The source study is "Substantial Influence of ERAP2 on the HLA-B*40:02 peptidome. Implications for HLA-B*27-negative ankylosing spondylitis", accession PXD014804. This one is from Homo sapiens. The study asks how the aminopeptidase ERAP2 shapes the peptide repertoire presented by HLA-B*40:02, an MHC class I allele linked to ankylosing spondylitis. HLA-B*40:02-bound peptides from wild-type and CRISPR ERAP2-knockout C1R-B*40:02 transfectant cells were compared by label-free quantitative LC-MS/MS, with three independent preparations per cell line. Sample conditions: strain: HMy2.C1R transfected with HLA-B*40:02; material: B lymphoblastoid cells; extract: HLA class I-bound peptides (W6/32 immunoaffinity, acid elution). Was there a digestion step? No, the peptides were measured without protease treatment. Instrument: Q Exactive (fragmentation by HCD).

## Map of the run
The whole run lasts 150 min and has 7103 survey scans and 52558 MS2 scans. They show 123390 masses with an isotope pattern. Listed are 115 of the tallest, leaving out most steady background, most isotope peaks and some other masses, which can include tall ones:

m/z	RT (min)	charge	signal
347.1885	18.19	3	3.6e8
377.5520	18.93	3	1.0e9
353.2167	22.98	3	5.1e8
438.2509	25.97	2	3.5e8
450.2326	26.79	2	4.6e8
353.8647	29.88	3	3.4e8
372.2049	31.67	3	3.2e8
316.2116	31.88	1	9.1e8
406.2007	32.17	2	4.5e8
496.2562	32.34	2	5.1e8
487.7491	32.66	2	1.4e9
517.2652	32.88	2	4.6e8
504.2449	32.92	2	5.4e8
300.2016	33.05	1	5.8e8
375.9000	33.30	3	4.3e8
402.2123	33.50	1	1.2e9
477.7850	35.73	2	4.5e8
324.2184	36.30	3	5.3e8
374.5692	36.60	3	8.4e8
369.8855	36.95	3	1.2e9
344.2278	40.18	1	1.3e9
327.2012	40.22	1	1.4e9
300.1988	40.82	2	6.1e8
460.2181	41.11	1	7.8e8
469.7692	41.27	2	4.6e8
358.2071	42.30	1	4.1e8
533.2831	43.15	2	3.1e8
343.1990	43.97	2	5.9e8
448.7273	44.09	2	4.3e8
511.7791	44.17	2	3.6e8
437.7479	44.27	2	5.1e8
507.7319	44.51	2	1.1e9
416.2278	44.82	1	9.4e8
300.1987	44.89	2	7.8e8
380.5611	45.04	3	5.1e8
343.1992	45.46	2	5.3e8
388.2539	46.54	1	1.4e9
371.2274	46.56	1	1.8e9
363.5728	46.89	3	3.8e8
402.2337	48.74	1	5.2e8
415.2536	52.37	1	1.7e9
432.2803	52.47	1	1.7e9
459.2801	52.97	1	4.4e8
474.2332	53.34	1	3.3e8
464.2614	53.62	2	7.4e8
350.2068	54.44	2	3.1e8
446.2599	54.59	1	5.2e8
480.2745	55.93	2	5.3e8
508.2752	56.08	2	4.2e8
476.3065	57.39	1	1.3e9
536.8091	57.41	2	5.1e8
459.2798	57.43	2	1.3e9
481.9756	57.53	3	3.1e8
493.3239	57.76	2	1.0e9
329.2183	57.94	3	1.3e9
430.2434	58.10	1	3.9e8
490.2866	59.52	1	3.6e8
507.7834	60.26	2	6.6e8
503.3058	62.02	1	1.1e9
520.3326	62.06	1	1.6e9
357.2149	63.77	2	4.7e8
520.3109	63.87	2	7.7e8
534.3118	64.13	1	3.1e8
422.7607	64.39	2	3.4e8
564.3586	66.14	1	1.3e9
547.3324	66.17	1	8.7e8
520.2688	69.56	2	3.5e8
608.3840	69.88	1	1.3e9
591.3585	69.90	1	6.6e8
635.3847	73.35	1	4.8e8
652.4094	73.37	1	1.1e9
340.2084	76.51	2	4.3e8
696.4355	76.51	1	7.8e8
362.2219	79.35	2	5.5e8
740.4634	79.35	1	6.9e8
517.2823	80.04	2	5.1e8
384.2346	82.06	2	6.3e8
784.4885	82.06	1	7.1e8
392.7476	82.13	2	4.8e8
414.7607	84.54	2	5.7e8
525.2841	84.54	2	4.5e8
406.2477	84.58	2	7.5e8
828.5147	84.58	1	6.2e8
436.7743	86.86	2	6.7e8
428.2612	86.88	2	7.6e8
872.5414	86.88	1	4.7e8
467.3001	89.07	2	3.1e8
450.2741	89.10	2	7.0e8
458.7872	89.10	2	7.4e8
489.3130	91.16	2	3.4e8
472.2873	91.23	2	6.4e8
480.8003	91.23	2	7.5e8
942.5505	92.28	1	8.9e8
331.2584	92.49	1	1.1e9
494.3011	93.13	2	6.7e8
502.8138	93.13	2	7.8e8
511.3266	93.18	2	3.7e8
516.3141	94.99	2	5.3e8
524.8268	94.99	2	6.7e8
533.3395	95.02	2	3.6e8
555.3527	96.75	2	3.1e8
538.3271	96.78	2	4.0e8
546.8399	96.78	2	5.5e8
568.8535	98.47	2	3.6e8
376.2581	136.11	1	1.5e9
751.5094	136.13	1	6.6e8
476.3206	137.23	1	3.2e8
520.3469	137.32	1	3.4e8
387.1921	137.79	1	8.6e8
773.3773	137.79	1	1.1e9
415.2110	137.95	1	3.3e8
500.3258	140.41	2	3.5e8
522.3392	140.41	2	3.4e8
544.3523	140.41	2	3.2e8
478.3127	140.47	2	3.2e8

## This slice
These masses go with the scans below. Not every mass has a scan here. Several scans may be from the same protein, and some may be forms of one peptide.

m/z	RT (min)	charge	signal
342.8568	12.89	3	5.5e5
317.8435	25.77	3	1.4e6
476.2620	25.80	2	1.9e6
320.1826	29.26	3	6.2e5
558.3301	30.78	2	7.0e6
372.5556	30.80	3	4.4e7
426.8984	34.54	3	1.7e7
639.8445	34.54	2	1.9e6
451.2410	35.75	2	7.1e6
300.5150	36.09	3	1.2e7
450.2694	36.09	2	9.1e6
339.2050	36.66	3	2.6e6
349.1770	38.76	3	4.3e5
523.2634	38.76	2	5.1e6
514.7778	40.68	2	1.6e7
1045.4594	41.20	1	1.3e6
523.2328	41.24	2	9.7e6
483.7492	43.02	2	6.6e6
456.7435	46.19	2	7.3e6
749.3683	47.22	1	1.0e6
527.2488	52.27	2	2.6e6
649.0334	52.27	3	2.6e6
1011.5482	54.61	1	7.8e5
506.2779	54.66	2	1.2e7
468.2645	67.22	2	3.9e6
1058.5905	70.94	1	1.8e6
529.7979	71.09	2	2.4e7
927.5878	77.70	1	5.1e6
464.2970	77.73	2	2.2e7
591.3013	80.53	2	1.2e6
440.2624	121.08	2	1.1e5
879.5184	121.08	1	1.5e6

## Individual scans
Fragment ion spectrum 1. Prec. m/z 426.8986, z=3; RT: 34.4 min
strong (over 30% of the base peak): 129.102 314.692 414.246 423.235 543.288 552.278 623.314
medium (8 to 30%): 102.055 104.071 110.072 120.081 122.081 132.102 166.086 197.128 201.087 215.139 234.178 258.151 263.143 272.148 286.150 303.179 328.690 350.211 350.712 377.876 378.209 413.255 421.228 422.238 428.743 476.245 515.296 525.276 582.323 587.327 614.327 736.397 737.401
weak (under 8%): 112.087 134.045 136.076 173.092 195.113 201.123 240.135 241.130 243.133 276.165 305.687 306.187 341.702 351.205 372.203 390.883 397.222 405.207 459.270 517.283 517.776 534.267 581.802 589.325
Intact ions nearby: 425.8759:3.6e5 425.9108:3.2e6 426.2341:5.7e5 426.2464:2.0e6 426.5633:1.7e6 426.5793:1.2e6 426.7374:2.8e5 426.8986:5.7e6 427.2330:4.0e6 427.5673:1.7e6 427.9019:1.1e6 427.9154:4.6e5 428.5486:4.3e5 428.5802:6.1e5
Explained peaks:
166.086,y1 +F
423.235,y3 +TR
552.278,y4 +E
623.314,y5 +A
736.397,y6 +I
286.150,b2 +RE
414.246,b3 +K
543.288,b4 +E
272.148,b4++
328.690,b5++ +I
534.267,y4-H2O
397.222,b3-NH3
525.276,b4-H2O
263.143,b4-H2O++
515.296,a4
173.092,int(AE-CO)
201.087,int(AE)
215.139,int(EI-CO)
243.133,int(EI)
102.055,imm(E)
112.087,imm(R-NH3)
120.081,imm(F)
ID: REKEIAETRF (confidence 99%)
From: Nucleoprotein TPR (TPR, P12270)

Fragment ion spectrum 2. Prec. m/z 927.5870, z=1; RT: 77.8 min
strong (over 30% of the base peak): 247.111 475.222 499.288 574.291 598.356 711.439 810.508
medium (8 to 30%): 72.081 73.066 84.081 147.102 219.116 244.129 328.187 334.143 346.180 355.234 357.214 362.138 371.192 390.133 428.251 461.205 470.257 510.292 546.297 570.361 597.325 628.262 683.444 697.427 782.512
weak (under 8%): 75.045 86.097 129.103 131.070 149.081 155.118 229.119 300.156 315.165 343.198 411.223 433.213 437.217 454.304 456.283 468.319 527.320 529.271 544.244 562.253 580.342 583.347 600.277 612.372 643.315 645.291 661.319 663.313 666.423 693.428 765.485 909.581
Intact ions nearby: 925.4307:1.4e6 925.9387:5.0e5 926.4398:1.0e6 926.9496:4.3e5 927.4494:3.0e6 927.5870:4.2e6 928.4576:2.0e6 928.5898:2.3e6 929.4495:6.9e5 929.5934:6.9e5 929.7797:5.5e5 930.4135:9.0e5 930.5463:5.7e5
Explained peaks:
244.129,b2 +KD
357.214,b3 +L
428.251,b4 +A
499.288,b5 +A
598.356,b6 +V
711.439,b7 +L
810.508,b8 +V
411.223,b4-NH3
580.342,b6-H2O
693.428,b7-H2O
570.361,a6
683.444,a7
782.512,a8
909.581,p-H2O
300.156,int(DLA)
355.234,int(LAAV)
371.192,int(DLAA)
72.081,imm(V)
84.081,imm(K-NH3)
86.097,imm(L/I)
ID: KDLAAVLVV (confidence 99%)
From: NACHT, LRR and PYD domains-containing protein 2 (NLRP2, Q9NX02) (or a close relative)
Another precursor seems to contribute: LDVM(+15.99)VSTF, 1+, precursor 927.45. Ions: b2 229.119, b3 328.187, b4 475.222, b5 574.291, b6 661.319

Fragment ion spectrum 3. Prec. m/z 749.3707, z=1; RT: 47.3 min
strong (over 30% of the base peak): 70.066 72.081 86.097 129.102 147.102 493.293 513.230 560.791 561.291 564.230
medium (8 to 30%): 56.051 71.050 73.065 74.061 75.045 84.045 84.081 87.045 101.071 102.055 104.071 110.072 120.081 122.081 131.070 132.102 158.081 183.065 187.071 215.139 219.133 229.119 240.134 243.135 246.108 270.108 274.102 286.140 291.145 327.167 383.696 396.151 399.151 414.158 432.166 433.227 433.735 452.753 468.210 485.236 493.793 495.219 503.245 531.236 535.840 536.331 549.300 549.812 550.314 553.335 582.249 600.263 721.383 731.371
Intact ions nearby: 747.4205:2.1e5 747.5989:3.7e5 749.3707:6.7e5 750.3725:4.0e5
Explained peaks:
132.102,y1 +L
219.133,y2 +S
187.071,b2 +GE
274.102,b3 +S
432.166,b5 +GT
531.236,b6 +V
414.158,b5-H2O
513.230,b6-H2O
600.263,b7-H2O
246.108,a3
503.245,a6
731.371,p-H2O
72.081,imm(V)
74.061,imm(T)
84.045,imm(E-H2O)
86.097,imm(L/I)
102.055,imm(E)
ID: GESGTVSL (confidence 98%)
From: E3 ubiquitin-protein ligase RNF19A (RNF19A, Q9NV58)

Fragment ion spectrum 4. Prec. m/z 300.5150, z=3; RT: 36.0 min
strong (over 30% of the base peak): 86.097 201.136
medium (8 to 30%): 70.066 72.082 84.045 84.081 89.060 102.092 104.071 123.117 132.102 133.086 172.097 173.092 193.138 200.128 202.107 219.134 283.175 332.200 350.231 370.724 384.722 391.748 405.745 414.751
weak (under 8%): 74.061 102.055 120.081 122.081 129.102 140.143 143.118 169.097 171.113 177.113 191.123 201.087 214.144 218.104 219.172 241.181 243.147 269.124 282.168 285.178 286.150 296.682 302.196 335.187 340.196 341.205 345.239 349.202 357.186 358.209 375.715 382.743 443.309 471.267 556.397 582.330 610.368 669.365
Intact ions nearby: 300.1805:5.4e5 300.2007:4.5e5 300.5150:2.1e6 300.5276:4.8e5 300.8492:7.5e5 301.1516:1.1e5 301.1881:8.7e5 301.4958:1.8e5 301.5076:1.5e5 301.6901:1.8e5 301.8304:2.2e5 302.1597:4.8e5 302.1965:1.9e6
Explained peaks:
132.102,y1 +L
219.134,y2 +S
350.231,y6++
414.751,y7++ +E
201.087,b2 +AE
357.186,b3 +R
341.205,b6++ +PKV
384.722,b7++ +S
405.745,y7-H2O++
332.200,b6-H2O++
375.715,b7-H2O++
173.092,a2
70.066,imm(P)
72.082,imm(V)
84.045,imm(E-H2O)
84.081,imm(K-NH3)
86.097,imm(L/I)
102.055,imm(E)
ID: AERPKVSL (confidence 99%)
From: E3 ubiquitin-protein ligase Jade-2 (JADE2, Q9NQC1)

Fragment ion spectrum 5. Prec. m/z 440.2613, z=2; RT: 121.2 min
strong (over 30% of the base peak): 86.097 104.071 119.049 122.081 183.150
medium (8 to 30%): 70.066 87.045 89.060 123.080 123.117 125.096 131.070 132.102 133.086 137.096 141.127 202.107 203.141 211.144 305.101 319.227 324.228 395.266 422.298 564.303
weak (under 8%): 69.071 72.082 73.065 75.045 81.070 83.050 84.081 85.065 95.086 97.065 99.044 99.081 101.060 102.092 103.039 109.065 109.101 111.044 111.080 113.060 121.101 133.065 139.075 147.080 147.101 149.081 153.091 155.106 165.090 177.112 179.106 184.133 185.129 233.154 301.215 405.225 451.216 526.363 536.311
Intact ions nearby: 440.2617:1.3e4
Explained peaks:
132.102,y1 +L
203.141,y2 +A
526.363,y5 +PII
451.216,b4
564.303,b5 +I
185.129,y2-H2O
536.311,a5
324.228,int(IPI)
395.266,int(PIIA)
70.066,imm(P)
86.097,imm(L/I)
ID: (-17.03)-QEIPIIAL (confidence 75%)
From: E3 ubiquitin-protein ligase HERC2 (HERC2, O95714), if the peptide is right

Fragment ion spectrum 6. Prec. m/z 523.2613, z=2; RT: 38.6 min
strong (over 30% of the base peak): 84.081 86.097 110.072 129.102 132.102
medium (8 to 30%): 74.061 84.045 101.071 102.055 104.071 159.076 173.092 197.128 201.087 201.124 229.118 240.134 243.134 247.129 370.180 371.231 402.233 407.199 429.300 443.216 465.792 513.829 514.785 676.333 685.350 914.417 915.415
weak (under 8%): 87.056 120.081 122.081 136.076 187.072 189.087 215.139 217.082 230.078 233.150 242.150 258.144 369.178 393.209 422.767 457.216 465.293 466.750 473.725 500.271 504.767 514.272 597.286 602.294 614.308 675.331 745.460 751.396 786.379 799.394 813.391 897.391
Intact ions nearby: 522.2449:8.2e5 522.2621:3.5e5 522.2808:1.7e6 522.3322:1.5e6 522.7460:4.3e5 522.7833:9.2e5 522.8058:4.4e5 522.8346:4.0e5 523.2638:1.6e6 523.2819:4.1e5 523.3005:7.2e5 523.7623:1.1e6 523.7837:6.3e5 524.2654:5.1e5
Explained peaks:
132.102,y1 +L
247.129,y2 +D
258.144,b2 +KE
371.231,b3 +L
500.271,b4 +E
614.308,b5 +N
685.350,b6 +A
799.394,b7 +N
914.417,b8 +D
229.118,y2-H2O
240.134,b2-H2O
597.286,b5-NH3
897.391,b8-NH3
84.045,imm(E-H2O)
84.081,imm(K-NH3)
86.097,imm(L/I)
87.056,imm(N)
102.055,imm(E)
915.415,b8 13C
ID: KELENANDL (confidence 99%)
From: Nucleoprotein TPR (TPR, P12270)

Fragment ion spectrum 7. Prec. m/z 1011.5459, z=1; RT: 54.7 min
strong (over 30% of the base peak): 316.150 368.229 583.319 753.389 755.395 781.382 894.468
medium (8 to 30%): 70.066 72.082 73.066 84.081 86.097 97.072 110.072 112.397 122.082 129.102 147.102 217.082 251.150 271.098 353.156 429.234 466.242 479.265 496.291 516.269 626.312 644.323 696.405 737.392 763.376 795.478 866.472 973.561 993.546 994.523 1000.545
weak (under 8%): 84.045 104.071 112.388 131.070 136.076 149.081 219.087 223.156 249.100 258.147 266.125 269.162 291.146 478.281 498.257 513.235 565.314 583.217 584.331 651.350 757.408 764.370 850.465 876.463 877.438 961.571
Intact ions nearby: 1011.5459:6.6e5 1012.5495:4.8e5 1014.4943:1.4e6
Explained peaks:
368.229,y3 +HLV
496.291,y4 +Q
583.319,y5 +S
696.405,y6 +I
795.478,y7 +V
217.082,b2 +SE
316.150,b3 +V
429.234,b4 +I
516.269,b5 +S
644.323,b6 +Q
781.382,b7 +H
894.468,b8 +L
478.281,y4-H2O
479.265,y4-NH3
565.314,y5-H2O
498.257,b5-H2O
626.312,b6-H2O
763.376,b7-H2O
876.463,b8-H2O
877.438,b8-NH3
753.389,a7
866.472,a8
993.546,p-H2O
994.523,p-NH3
223.156,int(HL-CO)
251.150,int(HL)
266.125,int(QH)
353.156,int(SQH)
466.242,int(ISQH)
72.082,imm(V)
84.045,imm(E-H2O)
86.097,imm(L/I)
110.072,imm(H)
ID: SEVISQHLV (confidence 99%)
From: Nucleoprotein TPR (TPR, P12270)

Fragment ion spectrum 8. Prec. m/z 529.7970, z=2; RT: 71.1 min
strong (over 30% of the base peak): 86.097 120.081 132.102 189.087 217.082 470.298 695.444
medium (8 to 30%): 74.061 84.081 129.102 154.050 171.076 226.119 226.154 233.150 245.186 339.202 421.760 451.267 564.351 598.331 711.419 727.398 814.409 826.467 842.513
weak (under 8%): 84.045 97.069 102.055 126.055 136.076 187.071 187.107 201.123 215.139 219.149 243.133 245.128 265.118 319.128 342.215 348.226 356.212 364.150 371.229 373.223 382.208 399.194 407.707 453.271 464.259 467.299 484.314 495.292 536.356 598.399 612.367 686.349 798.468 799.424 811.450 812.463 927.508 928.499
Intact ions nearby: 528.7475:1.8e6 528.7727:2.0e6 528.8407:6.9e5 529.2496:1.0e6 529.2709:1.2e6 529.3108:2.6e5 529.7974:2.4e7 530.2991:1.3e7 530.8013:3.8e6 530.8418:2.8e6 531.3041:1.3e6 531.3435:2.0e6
Explained peaks:
132.102,y1 +L
245.186,y2 +I
470.298,y4 +PQ
695.444,y6 +PK
348.226,y6++
842.513,y7 +F
421.760,y7++
217.082,b2 +SE
364.150,b3 +F
686.349,b6 +PKP
814.409,b7 +Q
407.707,b7++
453.271,y4-NH3
399.194,b7-NH3++
189.087,a2
226.119,int(PQ)
226.154,int(PK)
245.128,int(FP)
339.202,int(PQI)
373.223,int(FPK)
451.267,int(PKPQ)
467.299,int(KPQI)
564.351,int(PKPQI)
84.045,imm(E-H2O)
84.081,imm(K-NH3)
86.097,imm(L/I)
102.055,imm(E)
120.081,imm(F)
ID: SEFPKPQIL (confidence 99%)
From: Protein mono-ADP-ribosyltransferase PARP9 (PARP9, Q8IXQ6)

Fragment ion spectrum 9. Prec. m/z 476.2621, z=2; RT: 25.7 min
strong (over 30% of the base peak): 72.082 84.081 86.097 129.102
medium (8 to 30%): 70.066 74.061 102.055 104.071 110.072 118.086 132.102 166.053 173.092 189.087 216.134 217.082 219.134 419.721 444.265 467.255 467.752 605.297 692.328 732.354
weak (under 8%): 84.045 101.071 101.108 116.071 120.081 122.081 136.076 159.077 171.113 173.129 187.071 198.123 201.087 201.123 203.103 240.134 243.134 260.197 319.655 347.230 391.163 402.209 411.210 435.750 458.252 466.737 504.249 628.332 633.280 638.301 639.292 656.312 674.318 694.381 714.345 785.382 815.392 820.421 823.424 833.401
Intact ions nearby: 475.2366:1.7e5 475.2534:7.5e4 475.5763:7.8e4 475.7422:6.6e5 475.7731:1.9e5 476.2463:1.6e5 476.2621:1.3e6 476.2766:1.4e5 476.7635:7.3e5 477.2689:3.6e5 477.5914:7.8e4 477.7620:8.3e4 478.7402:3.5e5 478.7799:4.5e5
Explained peaks:
132.102,y1 +L
260.197,y2 +K
347.230,y3 +S
694.381,y6 +M(+15.99)VT
823.424,y7 +E
504.249,b4
605.297,b5 +T
692.328,b6 +S
820.421,b7 +K
240.134,b2-H2O
628.332,b6-CH4SO
674.318,b6-H2O
101.108,a1
444.265,p-CH4SO++
467.255,p-H2O++
467.752,p-NH3++
72.082,imm(V)
74.061,imm(T)
84.045,imm(E-H2O)
84.081,imm(K-NH3)
86.097,imm(L/I)
102.055,imm(E)
ID: KEM(+15.99)VTSKL (confidence 99%)
From: EH domain-containing protein 4 (EHD4, Q9H223)

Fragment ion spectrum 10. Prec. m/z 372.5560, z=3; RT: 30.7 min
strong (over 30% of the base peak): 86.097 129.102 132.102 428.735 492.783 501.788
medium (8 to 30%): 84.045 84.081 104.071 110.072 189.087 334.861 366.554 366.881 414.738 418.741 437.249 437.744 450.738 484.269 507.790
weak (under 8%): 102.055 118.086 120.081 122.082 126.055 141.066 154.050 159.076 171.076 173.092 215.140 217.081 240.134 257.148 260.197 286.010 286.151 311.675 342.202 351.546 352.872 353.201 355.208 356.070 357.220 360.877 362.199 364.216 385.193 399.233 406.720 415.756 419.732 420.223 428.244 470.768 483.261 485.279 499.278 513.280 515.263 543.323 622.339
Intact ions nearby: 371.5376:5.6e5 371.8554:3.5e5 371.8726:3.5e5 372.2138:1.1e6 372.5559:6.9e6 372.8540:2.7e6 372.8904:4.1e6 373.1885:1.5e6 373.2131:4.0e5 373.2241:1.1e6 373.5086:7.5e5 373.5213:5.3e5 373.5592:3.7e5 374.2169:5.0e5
Explained peaks:
132.102,y1 +L
260.197,y2 +K
415.756,y7++
286.151,b2 +RE
257.148,b4++ +AR
364.216,b6++ +IT
428.735,b7++ +E
492.783,b8++ +K
355.208,b6-H2O++
419.732,b7-H2O++
420.223,b7-NH3++
484.269,b8-NH3++
366.554,p-H2O+++
366.881,p-NH3+++
215.140,int(IT)
84.045,imm(E-H2O)
84.081,imm(K-NH3)
86.097,imm(L/I)
102.055,imm(E)
ID: REARITEKL (confidence 99%)
From: SWI/SNF-related matrix-associated actin-dependent regulator of chromatin subfamily A member 4 (SMARCA4, P51532)

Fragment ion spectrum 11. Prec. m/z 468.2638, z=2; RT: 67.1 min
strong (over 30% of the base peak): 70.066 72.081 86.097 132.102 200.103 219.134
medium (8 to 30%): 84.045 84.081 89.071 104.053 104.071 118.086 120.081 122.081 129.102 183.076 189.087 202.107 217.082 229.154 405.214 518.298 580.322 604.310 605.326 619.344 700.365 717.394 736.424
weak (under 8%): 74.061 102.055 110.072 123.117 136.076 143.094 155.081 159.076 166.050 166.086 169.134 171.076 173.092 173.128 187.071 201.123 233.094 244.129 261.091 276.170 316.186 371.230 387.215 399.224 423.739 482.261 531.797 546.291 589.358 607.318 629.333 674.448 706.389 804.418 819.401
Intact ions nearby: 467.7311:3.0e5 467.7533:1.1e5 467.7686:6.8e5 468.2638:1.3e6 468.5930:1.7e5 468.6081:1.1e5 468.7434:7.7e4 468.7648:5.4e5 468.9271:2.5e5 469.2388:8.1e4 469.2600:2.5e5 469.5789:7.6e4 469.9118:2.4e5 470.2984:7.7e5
Explained peaks:
132.102,y1 +L
219.134,y2 +S
589.358,y5 +KEI
736.424,y6 +F
200.103,b2 +AQ
604.310,b5 +FKE
717.394,b6 +I
804.418,b7 +S
201.123,y2-H2O
423.739,y7-H2O++
183.076,b2-NH3
700.365,b6-NH3
276.170,int(FK)
371.230,int(KEI)
405.214,int(FKE)
518.298,int(FKEI)
84.045,imm(E-H2O)
84.081,imm(K-NH3)
86.097,imm(L/I)
102.055,imm(E)
120.081,imm(F)
ID: AQFKEISL (confidence 80%)
From: NACHT, LRR and PYD domains-containing protein 2 (NLRP2, Q9NX02), if the peptide is right

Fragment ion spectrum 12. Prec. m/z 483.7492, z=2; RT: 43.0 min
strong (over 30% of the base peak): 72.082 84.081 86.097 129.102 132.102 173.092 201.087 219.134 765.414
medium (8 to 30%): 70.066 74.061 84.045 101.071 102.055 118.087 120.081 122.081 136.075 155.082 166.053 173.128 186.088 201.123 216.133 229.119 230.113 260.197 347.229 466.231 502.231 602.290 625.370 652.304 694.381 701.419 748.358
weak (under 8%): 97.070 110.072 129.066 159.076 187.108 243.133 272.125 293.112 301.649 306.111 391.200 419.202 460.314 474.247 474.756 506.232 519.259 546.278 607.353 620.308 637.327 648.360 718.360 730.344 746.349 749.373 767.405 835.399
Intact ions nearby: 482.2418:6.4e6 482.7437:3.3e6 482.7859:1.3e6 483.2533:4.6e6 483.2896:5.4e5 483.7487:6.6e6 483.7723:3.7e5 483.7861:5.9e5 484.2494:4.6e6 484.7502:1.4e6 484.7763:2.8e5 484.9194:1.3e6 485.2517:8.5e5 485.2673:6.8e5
Explained peaks:
132.102,y1 +L
219.134,y2 +S
391.200,b3 +KDF
519.259,b4 +Q
620.308,b5 +T
748.358,b6 +Q
835.399,b7 +S
201.123,y2-H2O
502.231,b4-NH3
602.290,b5-H2O
301.649,b5-H2O++
216.133,a2
74.061,imm(T)
84.045,imm(Q-NH3)
84.081,imm(K-NH3)
86.097,imm(L/I)
101.071,imm(Q)
120.081,imm(F)
ID: KDFQTQSL (confidence 99%)
From: E3 ubiquitin-protein ligase HERC2 (HERC2, O95714)
Another precursor seems to contribute: AEASM(+15.99)ISKL, 2+, precursor 483.25. Ions: b2 201.087, y2 260.197, b3 272.125, y3 347.229, y4 460.314, y5 607.353, y6 694.381

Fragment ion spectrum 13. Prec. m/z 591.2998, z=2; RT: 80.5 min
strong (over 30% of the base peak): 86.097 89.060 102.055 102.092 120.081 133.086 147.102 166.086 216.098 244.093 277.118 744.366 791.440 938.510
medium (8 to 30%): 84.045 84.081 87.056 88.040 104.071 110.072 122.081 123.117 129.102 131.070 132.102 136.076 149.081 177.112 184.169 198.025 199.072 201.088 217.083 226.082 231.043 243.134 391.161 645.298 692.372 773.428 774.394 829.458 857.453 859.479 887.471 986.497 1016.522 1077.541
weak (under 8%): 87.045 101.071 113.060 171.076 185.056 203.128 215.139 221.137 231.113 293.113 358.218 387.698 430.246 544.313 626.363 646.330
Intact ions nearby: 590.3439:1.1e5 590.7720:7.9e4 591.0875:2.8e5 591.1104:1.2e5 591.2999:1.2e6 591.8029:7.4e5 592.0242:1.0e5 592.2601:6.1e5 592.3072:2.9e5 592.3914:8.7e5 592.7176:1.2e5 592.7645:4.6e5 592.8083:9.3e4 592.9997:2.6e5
Explained peaks:
166.086,y1 +F
692.372,y5
791.440,y6 +V
938.510,y7 +F
244.093,b2 +NE
391.161,b3 +F
646.330,b5 +VR
774.394,b6 +Q
387.698,b6++
887.471,b7 +L
1016.522,b8 +E
277.118,y2-H2O
773.428,y6-H2O
226.082,b2-H2O
87.056,a1
216.098,a2
859.479,a7
215.139,int(LE-CO)
243.134,int(LE)
84.045,imm(E-H2O)
86.097,imm(L/I)
101.071,imm(Q)
102.055,imm(E)
120.081,imm(F)
ID: NEFVRQLEF (confidence 99%)
From: Uncharacterized protein C14orf119 (C14orf119, Q9NWQ9)

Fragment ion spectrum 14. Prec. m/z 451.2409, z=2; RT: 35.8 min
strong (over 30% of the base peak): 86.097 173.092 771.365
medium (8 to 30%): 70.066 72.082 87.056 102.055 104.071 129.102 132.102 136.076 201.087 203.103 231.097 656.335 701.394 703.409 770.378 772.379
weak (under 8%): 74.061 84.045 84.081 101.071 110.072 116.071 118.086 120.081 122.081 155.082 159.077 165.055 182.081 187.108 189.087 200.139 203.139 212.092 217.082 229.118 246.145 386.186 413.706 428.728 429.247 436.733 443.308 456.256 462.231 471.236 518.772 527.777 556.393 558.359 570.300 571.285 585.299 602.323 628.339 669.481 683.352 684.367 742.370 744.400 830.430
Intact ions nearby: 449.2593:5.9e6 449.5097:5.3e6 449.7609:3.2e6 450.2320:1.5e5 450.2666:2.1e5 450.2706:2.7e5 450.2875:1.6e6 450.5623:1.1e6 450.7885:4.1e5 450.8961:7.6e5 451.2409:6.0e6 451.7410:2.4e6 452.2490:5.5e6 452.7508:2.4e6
Explained peaks:
132.102,y1 +L
246.145,y2 +N
602.323,y5 +RAE
701.394,y6 +V
830.430,y7 +E
201.087,b2 +AE
456.256,b4 +VR
656.335,b6 +AE
770.378,b7 +N
229.118,y2-NH3
585.299,y5-NH3
684.367,y6-NH3
173.092,a2
628.339,a6
72.082,imm(V)
84.045,imm(E-H2O)
86.097,imm(L/I)
87.056,imm(N)
102.055,imm(E)
ID: AEVRAENL (confidence 99%)
From: Nucleoprotein TPR (TPR, P12270)

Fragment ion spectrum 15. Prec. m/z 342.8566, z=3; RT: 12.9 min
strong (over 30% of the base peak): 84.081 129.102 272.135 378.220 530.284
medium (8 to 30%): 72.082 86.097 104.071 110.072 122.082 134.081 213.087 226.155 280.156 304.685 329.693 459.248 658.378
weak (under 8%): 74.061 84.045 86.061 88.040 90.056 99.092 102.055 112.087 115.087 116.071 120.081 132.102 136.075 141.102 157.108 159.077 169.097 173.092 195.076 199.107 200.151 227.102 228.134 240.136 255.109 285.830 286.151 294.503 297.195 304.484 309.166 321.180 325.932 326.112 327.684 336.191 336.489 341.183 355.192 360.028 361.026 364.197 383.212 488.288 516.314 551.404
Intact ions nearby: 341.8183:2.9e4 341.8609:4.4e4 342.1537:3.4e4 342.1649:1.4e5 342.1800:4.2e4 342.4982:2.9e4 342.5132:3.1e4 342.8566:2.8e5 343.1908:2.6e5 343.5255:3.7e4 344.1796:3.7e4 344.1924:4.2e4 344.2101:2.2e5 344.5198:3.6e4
Explained peaks:
459.248,y3 +HRF
530.284,y4 +A
658.378,y5 +K
329.693,y5++
378.220,y6++ +P
272.135,b2 +RD
321.180,y5-NH3++
255.109,b2-NH3
213.087,int(DP)
226.155,int(PK)
297.195,int(PKA)
341.183,int(DPK)
84.081,imm(K-NH3)
88.040,imm(D)
110.072,imm(H)
112.087,imm(R-NH3)
120.081,imm(F)
ID: RDPKAHRF (confidence 99%)
From: E3 SUMO-protein ligase RanBP2 (RANBP2, P49792) (or a close relative)

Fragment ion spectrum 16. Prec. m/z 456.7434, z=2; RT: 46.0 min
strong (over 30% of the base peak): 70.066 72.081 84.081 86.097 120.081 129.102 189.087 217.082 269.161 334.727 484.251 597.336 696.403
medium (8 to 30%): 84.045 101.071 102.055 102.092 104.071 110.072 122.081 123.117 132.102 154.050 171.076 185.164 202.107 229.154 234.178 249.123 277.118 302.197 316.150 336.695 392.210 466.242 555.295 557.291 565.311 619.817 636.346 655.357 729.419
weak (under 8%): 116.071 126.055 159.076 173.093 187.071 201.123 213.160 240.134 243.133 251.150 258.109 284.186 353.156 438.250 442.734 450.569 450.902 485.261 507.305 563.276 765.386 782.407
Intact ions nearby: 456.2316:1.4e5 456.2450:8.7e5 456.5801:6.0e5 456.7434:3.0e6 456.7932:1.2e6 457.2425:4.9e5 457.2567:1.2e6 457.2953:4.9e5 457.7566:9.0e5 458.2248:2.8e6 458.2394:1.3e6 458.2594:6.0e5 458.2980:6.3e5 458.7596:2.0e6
Against scan 7, this peptide measures about 99.07 Da lighter. The peaks in common include scan 7's b2 and b3. Shifted by that mass: that scan's y3 to 269.161 (y2 here), y5 to 484.251 (y4 here), y6 to 597.336 (y5 here), y7 to 696.403 (y6 here).
Explained peaks:
132.102,y1 +L
269.161,y2 +H
484.251,y4 +SQ
597.336,y5 +I
696.403,y6 +V
217.082,b2 +SE
316.150,b3 +V
251.150,y2-H2O
466.242,y4-H2O
189.087,a2
185.164,int(VI-CO)
201.123,int(IS)
213.160,int(VI)
353.156,int(SQH)
72.081,imm(V)
84.045,imm(E-H2O)
86.097,imm(L/I)
101.071,imm(Q)
102.055,imm(E)
110.072,imm(H)
ID: SEVISQHL (confidence 98%)
From: Nucleoprotein TPR (TPR, P12270)

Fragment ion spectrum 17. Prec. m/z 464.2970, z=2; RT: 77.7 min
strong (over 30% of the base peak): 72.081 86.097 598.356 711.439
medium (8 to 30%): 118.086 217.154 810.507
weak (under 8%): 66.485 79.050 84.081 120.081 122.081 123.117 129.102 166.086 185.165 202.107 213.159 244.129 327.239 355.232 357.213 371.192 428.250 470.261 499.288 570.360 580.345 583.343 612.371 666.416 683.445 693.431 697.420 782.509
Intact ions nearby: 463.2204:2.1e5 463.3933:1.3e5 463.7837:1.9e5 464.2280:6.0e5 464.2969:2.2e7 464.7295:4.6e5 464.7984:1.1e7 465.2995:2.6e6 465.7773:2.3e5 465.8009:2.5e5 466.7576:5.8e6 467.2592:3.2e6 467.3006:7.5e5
The same neutral mass as scan 2, at another charge and at about the same time. Recurring here: scan 2's b2, b3, b4, b5, b6, b7 and b8.
Explained peaks:
118.086,y1 +V
217.154,y2 +V
244.129,b2 +KD
357.213,b3 +L
428.250,b4 +A
499.288,b5 +A
598.356,b6 +V
711.439,b7 +L
810.507,b8 +V
580.345,b6-H2O
693.431,b7-H2O
570.360,a6
683.445,a7
782.509,a8
185.165,int(VL-CO)
213.159,int(VL)
355.232,int(LAAV)
371.192,int(DLAA)
72.081,imm(V)
84.081,imm(K-NH3)
86.097,imm(L/I)
ID: KDLAAVLVV (confidence 99%)
From: NACHT, LRR and PYD domains-containing protein 2 (NLRP2, Q9NX02) (or a close relative)

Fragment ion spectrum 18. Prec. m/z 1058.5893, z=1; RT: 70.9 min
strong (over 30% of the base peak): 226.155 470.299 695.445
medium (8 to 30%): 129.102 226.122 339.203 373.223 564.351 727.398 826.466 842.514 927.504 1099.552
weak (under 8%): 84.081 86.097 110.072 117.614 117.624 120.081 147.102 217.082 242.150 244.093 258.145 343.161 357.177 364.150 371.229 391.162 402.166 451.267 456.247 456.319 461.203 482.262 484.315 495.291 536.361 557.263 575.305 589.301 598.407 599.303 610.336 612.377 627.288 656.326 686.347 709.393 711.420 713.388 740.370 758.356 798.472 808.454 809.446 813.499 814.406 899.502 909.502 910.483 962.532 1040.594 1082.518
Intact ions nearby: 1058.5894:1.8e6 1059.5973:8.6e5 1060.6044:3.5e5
The same neutral mass as scan 8, at another charge and at about the same time. Shared peaks include that scan's b2, b3, b6, b7, y4, y6 and y7.
Explained peaks:
470.299,y4
695.445,y6 +PK
842.514,y7 +F
217.082,b2 +SE
364.150,b3 +F
461.203,b4 +P
589.301,b5 +K
686.347,b6 +P
814.406,b7 +Q
927.504,b8 +I
910.483,b8-NH3
899.502,a8
1040.594,p-H2O
339.203,int(PQI)
373.223,int(FPK)
451.267,int(PKPQ)
564.351,int(PKPQI)
84.081,imm(K-NH3)
86.097,imm(L/I)
120.081,imm(F)
ID: SEFPKPQIL (confidence 99%)
From: Protein mono-ADP-ribosyltransferase PARP9 (PARP9, Q8IXQ6)

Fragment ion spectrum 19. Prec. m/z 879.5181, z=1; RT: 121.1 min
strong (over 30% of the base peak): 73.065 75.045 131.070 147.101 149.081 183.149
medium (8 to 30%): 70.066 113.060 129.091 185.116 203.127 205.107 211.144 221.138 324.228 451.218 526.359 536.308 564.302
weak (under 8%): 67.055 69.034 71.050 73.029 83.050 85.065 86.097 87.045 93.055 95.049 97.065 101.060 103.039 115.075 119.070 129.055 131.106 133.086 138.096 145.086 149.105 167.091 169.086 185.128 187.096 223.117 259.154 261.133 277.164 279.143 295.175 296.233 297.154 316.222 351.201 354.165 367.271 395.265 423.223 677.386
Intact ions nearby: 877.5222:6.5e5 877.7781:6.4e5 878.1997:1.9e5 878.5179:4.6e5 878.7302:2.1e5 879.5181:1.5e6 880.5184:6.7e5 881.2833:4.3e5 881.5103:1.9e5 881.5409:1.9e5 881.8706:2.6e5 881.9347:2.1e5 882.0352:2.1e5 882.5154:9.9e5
Explained peaks:
316.222,y3 +IAL
526.359,y5 +PI
354.165,b3 +(-17.03)-QEI
451.218,b4 +P
564.302,b5 +I
677.386,b6 +I
185.128,y2-H2O
423.223,a4
536.308,a5
70.066,imm(P)
86.097,imm(L/I)
ID: (-17.03)-QEIPIIAL (confidence 90%)
From: E3 ubiquitin-protein ligase HERC2 (HERC2, O95714)

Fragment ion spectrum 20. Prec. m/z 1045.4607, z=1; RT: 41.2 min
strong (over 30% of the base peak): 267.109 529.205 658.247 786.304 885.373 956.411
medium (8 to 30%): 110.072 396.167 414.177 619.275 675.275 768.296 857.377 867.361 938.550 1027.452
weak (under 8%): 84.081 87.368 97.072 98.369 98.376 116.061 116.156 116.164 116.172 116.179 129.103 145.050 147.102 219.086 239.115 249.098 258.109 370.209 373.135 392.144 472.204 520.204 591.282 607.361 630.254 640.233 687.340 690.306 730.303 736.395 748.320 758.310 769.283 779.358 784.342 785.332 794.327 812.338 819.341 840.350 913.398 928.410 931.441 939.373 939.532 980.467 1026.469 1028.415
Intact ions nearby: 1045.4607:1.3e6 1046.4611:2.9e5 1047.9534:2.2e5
Explained peaks:
779.358,y7
267.109,b2 +HE
414.177,b3 +F
529.205,b4 +D
658.247,b5 +E
786.304,b6 +Q
885.373,b7 +V
956.411,b8 +A
370.209,y4-H2O
640.233,b5-H2O
768.296,b6-H2O
769.283,b6-NH3
867.361,b7-H2O
239.115,a2
630.254,a5
758.310,a6
857.377,a7
928.410,a8
1027.452,p-H2O
258.109,int(EQ)
373.135,int(DEQ)
392.144,int(EFD)
472.204,int(DEQV)
520.204,int(FDEQ)
110.072,imm(H)
ID: HEFDEQVAA (confidence 99%)
From: E3 ubiquitin-protein ligase HERC2 (HERC2, O95714)

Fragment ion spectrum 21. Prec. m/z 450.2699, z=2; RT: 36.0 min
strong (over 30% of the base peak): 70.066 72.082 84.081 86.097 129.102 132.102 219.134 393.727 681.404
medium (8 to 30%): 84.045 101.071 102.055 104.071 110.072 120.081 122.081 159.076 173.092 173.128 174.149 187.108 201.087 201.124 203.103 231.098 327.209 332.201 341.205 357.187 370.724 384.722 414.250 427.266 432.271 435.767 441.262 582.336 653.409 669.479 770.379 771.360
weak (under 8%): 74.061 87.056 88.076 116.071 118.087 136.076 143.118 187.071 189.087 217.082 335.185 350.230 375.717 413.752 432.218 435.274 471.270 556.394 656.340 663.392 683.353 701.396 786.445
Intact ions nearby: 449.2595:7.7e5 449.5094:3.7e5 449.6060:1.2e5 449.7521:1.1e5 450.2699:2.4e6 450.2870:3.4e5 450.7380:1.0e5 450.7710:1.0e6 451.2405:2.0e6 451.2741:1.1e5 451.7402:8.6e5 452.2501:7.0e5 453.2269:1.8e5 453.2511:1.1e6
The same neutral mass as scan 4, at another charge and at about the same time. Recurring here: scan 4's b2, b3, b6++, b7++, y1, y2 and y6++.
Explained peaks:
132.102,y1 +L
219.134,y2 +S
350.230,y6++
201.087,b2 +AE
357.187,b3 +R
582.336,b5 +PK
681.404,b6 +V
341.205,b6++
384.722,b7++ +S
201.124,y2-H2O
663.392,b6-H2O
332.201,b6-H2O++
375.717,b7-H2O++
173.092,a2
653.409,a6
441.262,p-H2O++
187.108,int(VS)
70.066,imm(P)
72.082,imm(V)
84.045,imm(E-H2O)
84.081,imm(K-NH3)
86.097,imm(L/I)
102.055,imm(E)
ID: AERPKVSL (confidence 95%)
From: E3 ubiquitin-protein ligase Jade-2 (JADE2, Q9NQC1)

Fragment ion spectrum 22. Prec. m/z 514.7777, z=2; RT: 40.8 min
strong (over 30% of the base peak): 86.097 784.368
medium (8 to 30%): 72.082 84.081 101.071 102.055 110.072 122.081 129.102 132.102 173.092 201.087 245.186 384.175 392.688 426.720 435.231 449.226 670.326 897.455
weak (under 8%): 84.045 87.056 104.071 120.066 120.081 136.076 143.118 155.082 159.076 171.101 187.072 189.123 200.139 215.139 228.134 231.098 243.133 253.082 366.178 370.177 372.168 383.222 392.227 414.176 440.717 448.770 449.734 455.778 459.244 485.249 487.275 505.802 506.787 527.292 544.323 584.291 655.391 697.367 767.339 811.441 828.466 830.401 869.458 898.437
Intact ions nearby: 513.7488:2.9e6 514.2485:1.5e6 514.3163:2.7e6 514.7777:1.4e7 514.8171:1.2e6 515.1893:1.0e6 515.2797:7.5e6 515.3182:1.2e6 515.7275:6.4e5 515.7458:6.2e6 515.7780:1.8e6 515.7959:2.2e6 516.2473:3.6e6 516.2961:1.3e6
Explained peaks:
132.102,y1 +L
245.186,y2 +L
828.466,y7
201.087,b2 +AE
485.249,b4 +QR
670.326,b6 +GQ
784.368,b7 +N
392.688,b7++
897.455,b8 +L
449.226,b8++
811.441,y7-NH3
767.339,b7-NH3
384.175,b7-NH3++
440.717,b8-NH3++
173.092,a2
869.458,a8
200.139,int(NL-CO)
228.134,int(NL)
84.045,imm(E-H2O)
86.097,imm(L/I)
87.056,imm(N)
101.071,imm(Q)
102.055,imm(E)
ID: AEQRGQNLL (confidence 99%)
From: Nucleoprotein TPR (TPR, P12270)

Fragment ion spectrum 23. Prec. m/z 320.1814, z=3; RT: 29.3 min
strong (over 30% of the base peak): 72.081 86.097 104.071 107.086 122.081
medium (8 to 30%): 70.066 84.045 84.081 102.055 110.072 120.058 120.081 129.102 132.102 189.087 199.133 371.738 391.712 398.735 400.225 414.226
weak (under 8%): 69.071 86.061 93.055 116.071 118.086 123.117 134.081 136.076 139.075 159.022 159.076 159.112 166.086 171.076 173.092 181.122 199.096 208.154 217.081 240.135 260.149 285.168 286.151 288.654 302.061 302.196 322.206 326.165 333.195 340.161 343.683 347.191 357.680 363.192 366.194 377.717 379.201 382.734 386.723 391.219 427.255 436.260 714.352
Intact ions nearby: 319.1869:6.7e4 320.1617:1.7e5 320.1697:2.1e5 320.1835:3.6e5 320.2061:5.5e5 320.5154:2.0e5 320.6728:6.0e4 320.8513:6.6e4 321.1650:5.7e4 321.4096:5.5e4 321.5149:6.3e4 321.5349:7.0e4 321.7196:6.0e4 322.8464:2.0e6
Explained peaks:
132.102,y1 +L
286.151,b2 +RE
714.352,b6
357.680,b6++
414.226,b7++ +I
84.045,imm(E-H2O)
84.081,imm(K-NH3)
86.097,imm(L/I)
102.055,imm(E)
ID: REKGNEIL (confidence 30%)
From: Nucleoprotein TPR (TPR, P12270), if the peptide is right

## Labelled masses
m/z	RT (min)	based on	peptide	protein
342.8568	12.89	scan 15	RDPKAHRF	RANBP2 (or a close relative)
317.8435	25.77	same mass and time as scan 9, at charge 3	KEM(+15.99)VTSKL	EHD4
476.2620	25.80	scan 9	KEM(+15.99)VTSKL	EHD4
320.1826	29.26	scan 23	REKGNEIL (only a guess)	TPR, if the peptide is right
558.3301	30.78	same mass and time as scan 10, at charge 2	REARITEKL	SMARCA4
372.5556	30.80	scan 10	REARITEKL	SMARCA4
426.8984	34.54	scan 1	REKEIAETRF	TPR
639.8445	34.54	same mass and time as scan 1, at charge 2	REKEIAETRF	TPR
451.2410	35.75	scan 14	AEVRAENL	TPR
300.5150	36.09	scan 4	AERPKVSL	JADE2
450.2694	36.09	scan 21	AERPKVSL	JADE2
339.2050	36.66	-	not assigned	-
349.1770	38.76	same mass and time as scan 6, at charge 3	KELENANDL	TPR
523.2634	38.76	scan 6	KELENANDL	TPR
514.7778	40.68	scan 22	AEQRGQNLL	TPR
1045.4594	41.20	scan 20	HEFDEQVAA	HERC2
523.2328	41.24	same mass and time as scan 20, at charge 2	HEFDEQVAA	HERC2
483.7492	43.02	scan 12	KDFQTQSL	HERC2
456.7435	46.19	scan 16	SEVISQHL	TPR
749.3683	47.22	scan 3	GESGTVSL	RNF19A
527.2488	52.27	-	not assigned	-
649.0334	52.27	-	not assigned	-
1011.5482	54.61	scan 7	SEVISQHLV	TPR
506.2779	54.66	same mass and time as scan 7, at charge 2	SEVISQHLV	TPR
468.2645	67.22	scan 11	AQFKEISL (uncertain)	NLRP2, if the peptide is right
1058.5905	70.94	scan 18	SEFPKPQIL	PARP9
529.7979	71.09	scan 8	SEFPKPQIL	PARP9
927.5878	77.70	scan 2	KDLAAVLVV	NLRP2 (or a close relative)
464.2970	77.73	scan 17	KDLAAVLVV	NLRP2 (or a close relative)
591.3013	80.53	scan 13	NEFVRQLEF	C14orf119
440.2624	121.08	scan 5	(-17.03)-QEIPIIAL (uncertain)	HERC2, if the peptide is right
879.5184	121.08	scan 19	(-17.03)-QEIPIIAL	HERC2

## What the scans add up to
- Scans 1, 6, 7, 14, 16 and 22: 6 peptides of Nucleoprotein TPR (TPR, P12270). These scans cover residues 351-359, 530-538, 777-784, 807-815 and 1205-1214 of its 2363 residues. Scan 23 may belong here too.
- Scans 12, 19 and 20: 3 peptides of E3 ubiquitin-protein ligase HERC2 (HERC2, O95714). These scans cover residues 1236-1243, 4339-4346 and 4640-4648 of its 4834 residues. Scan 5 may belong here too.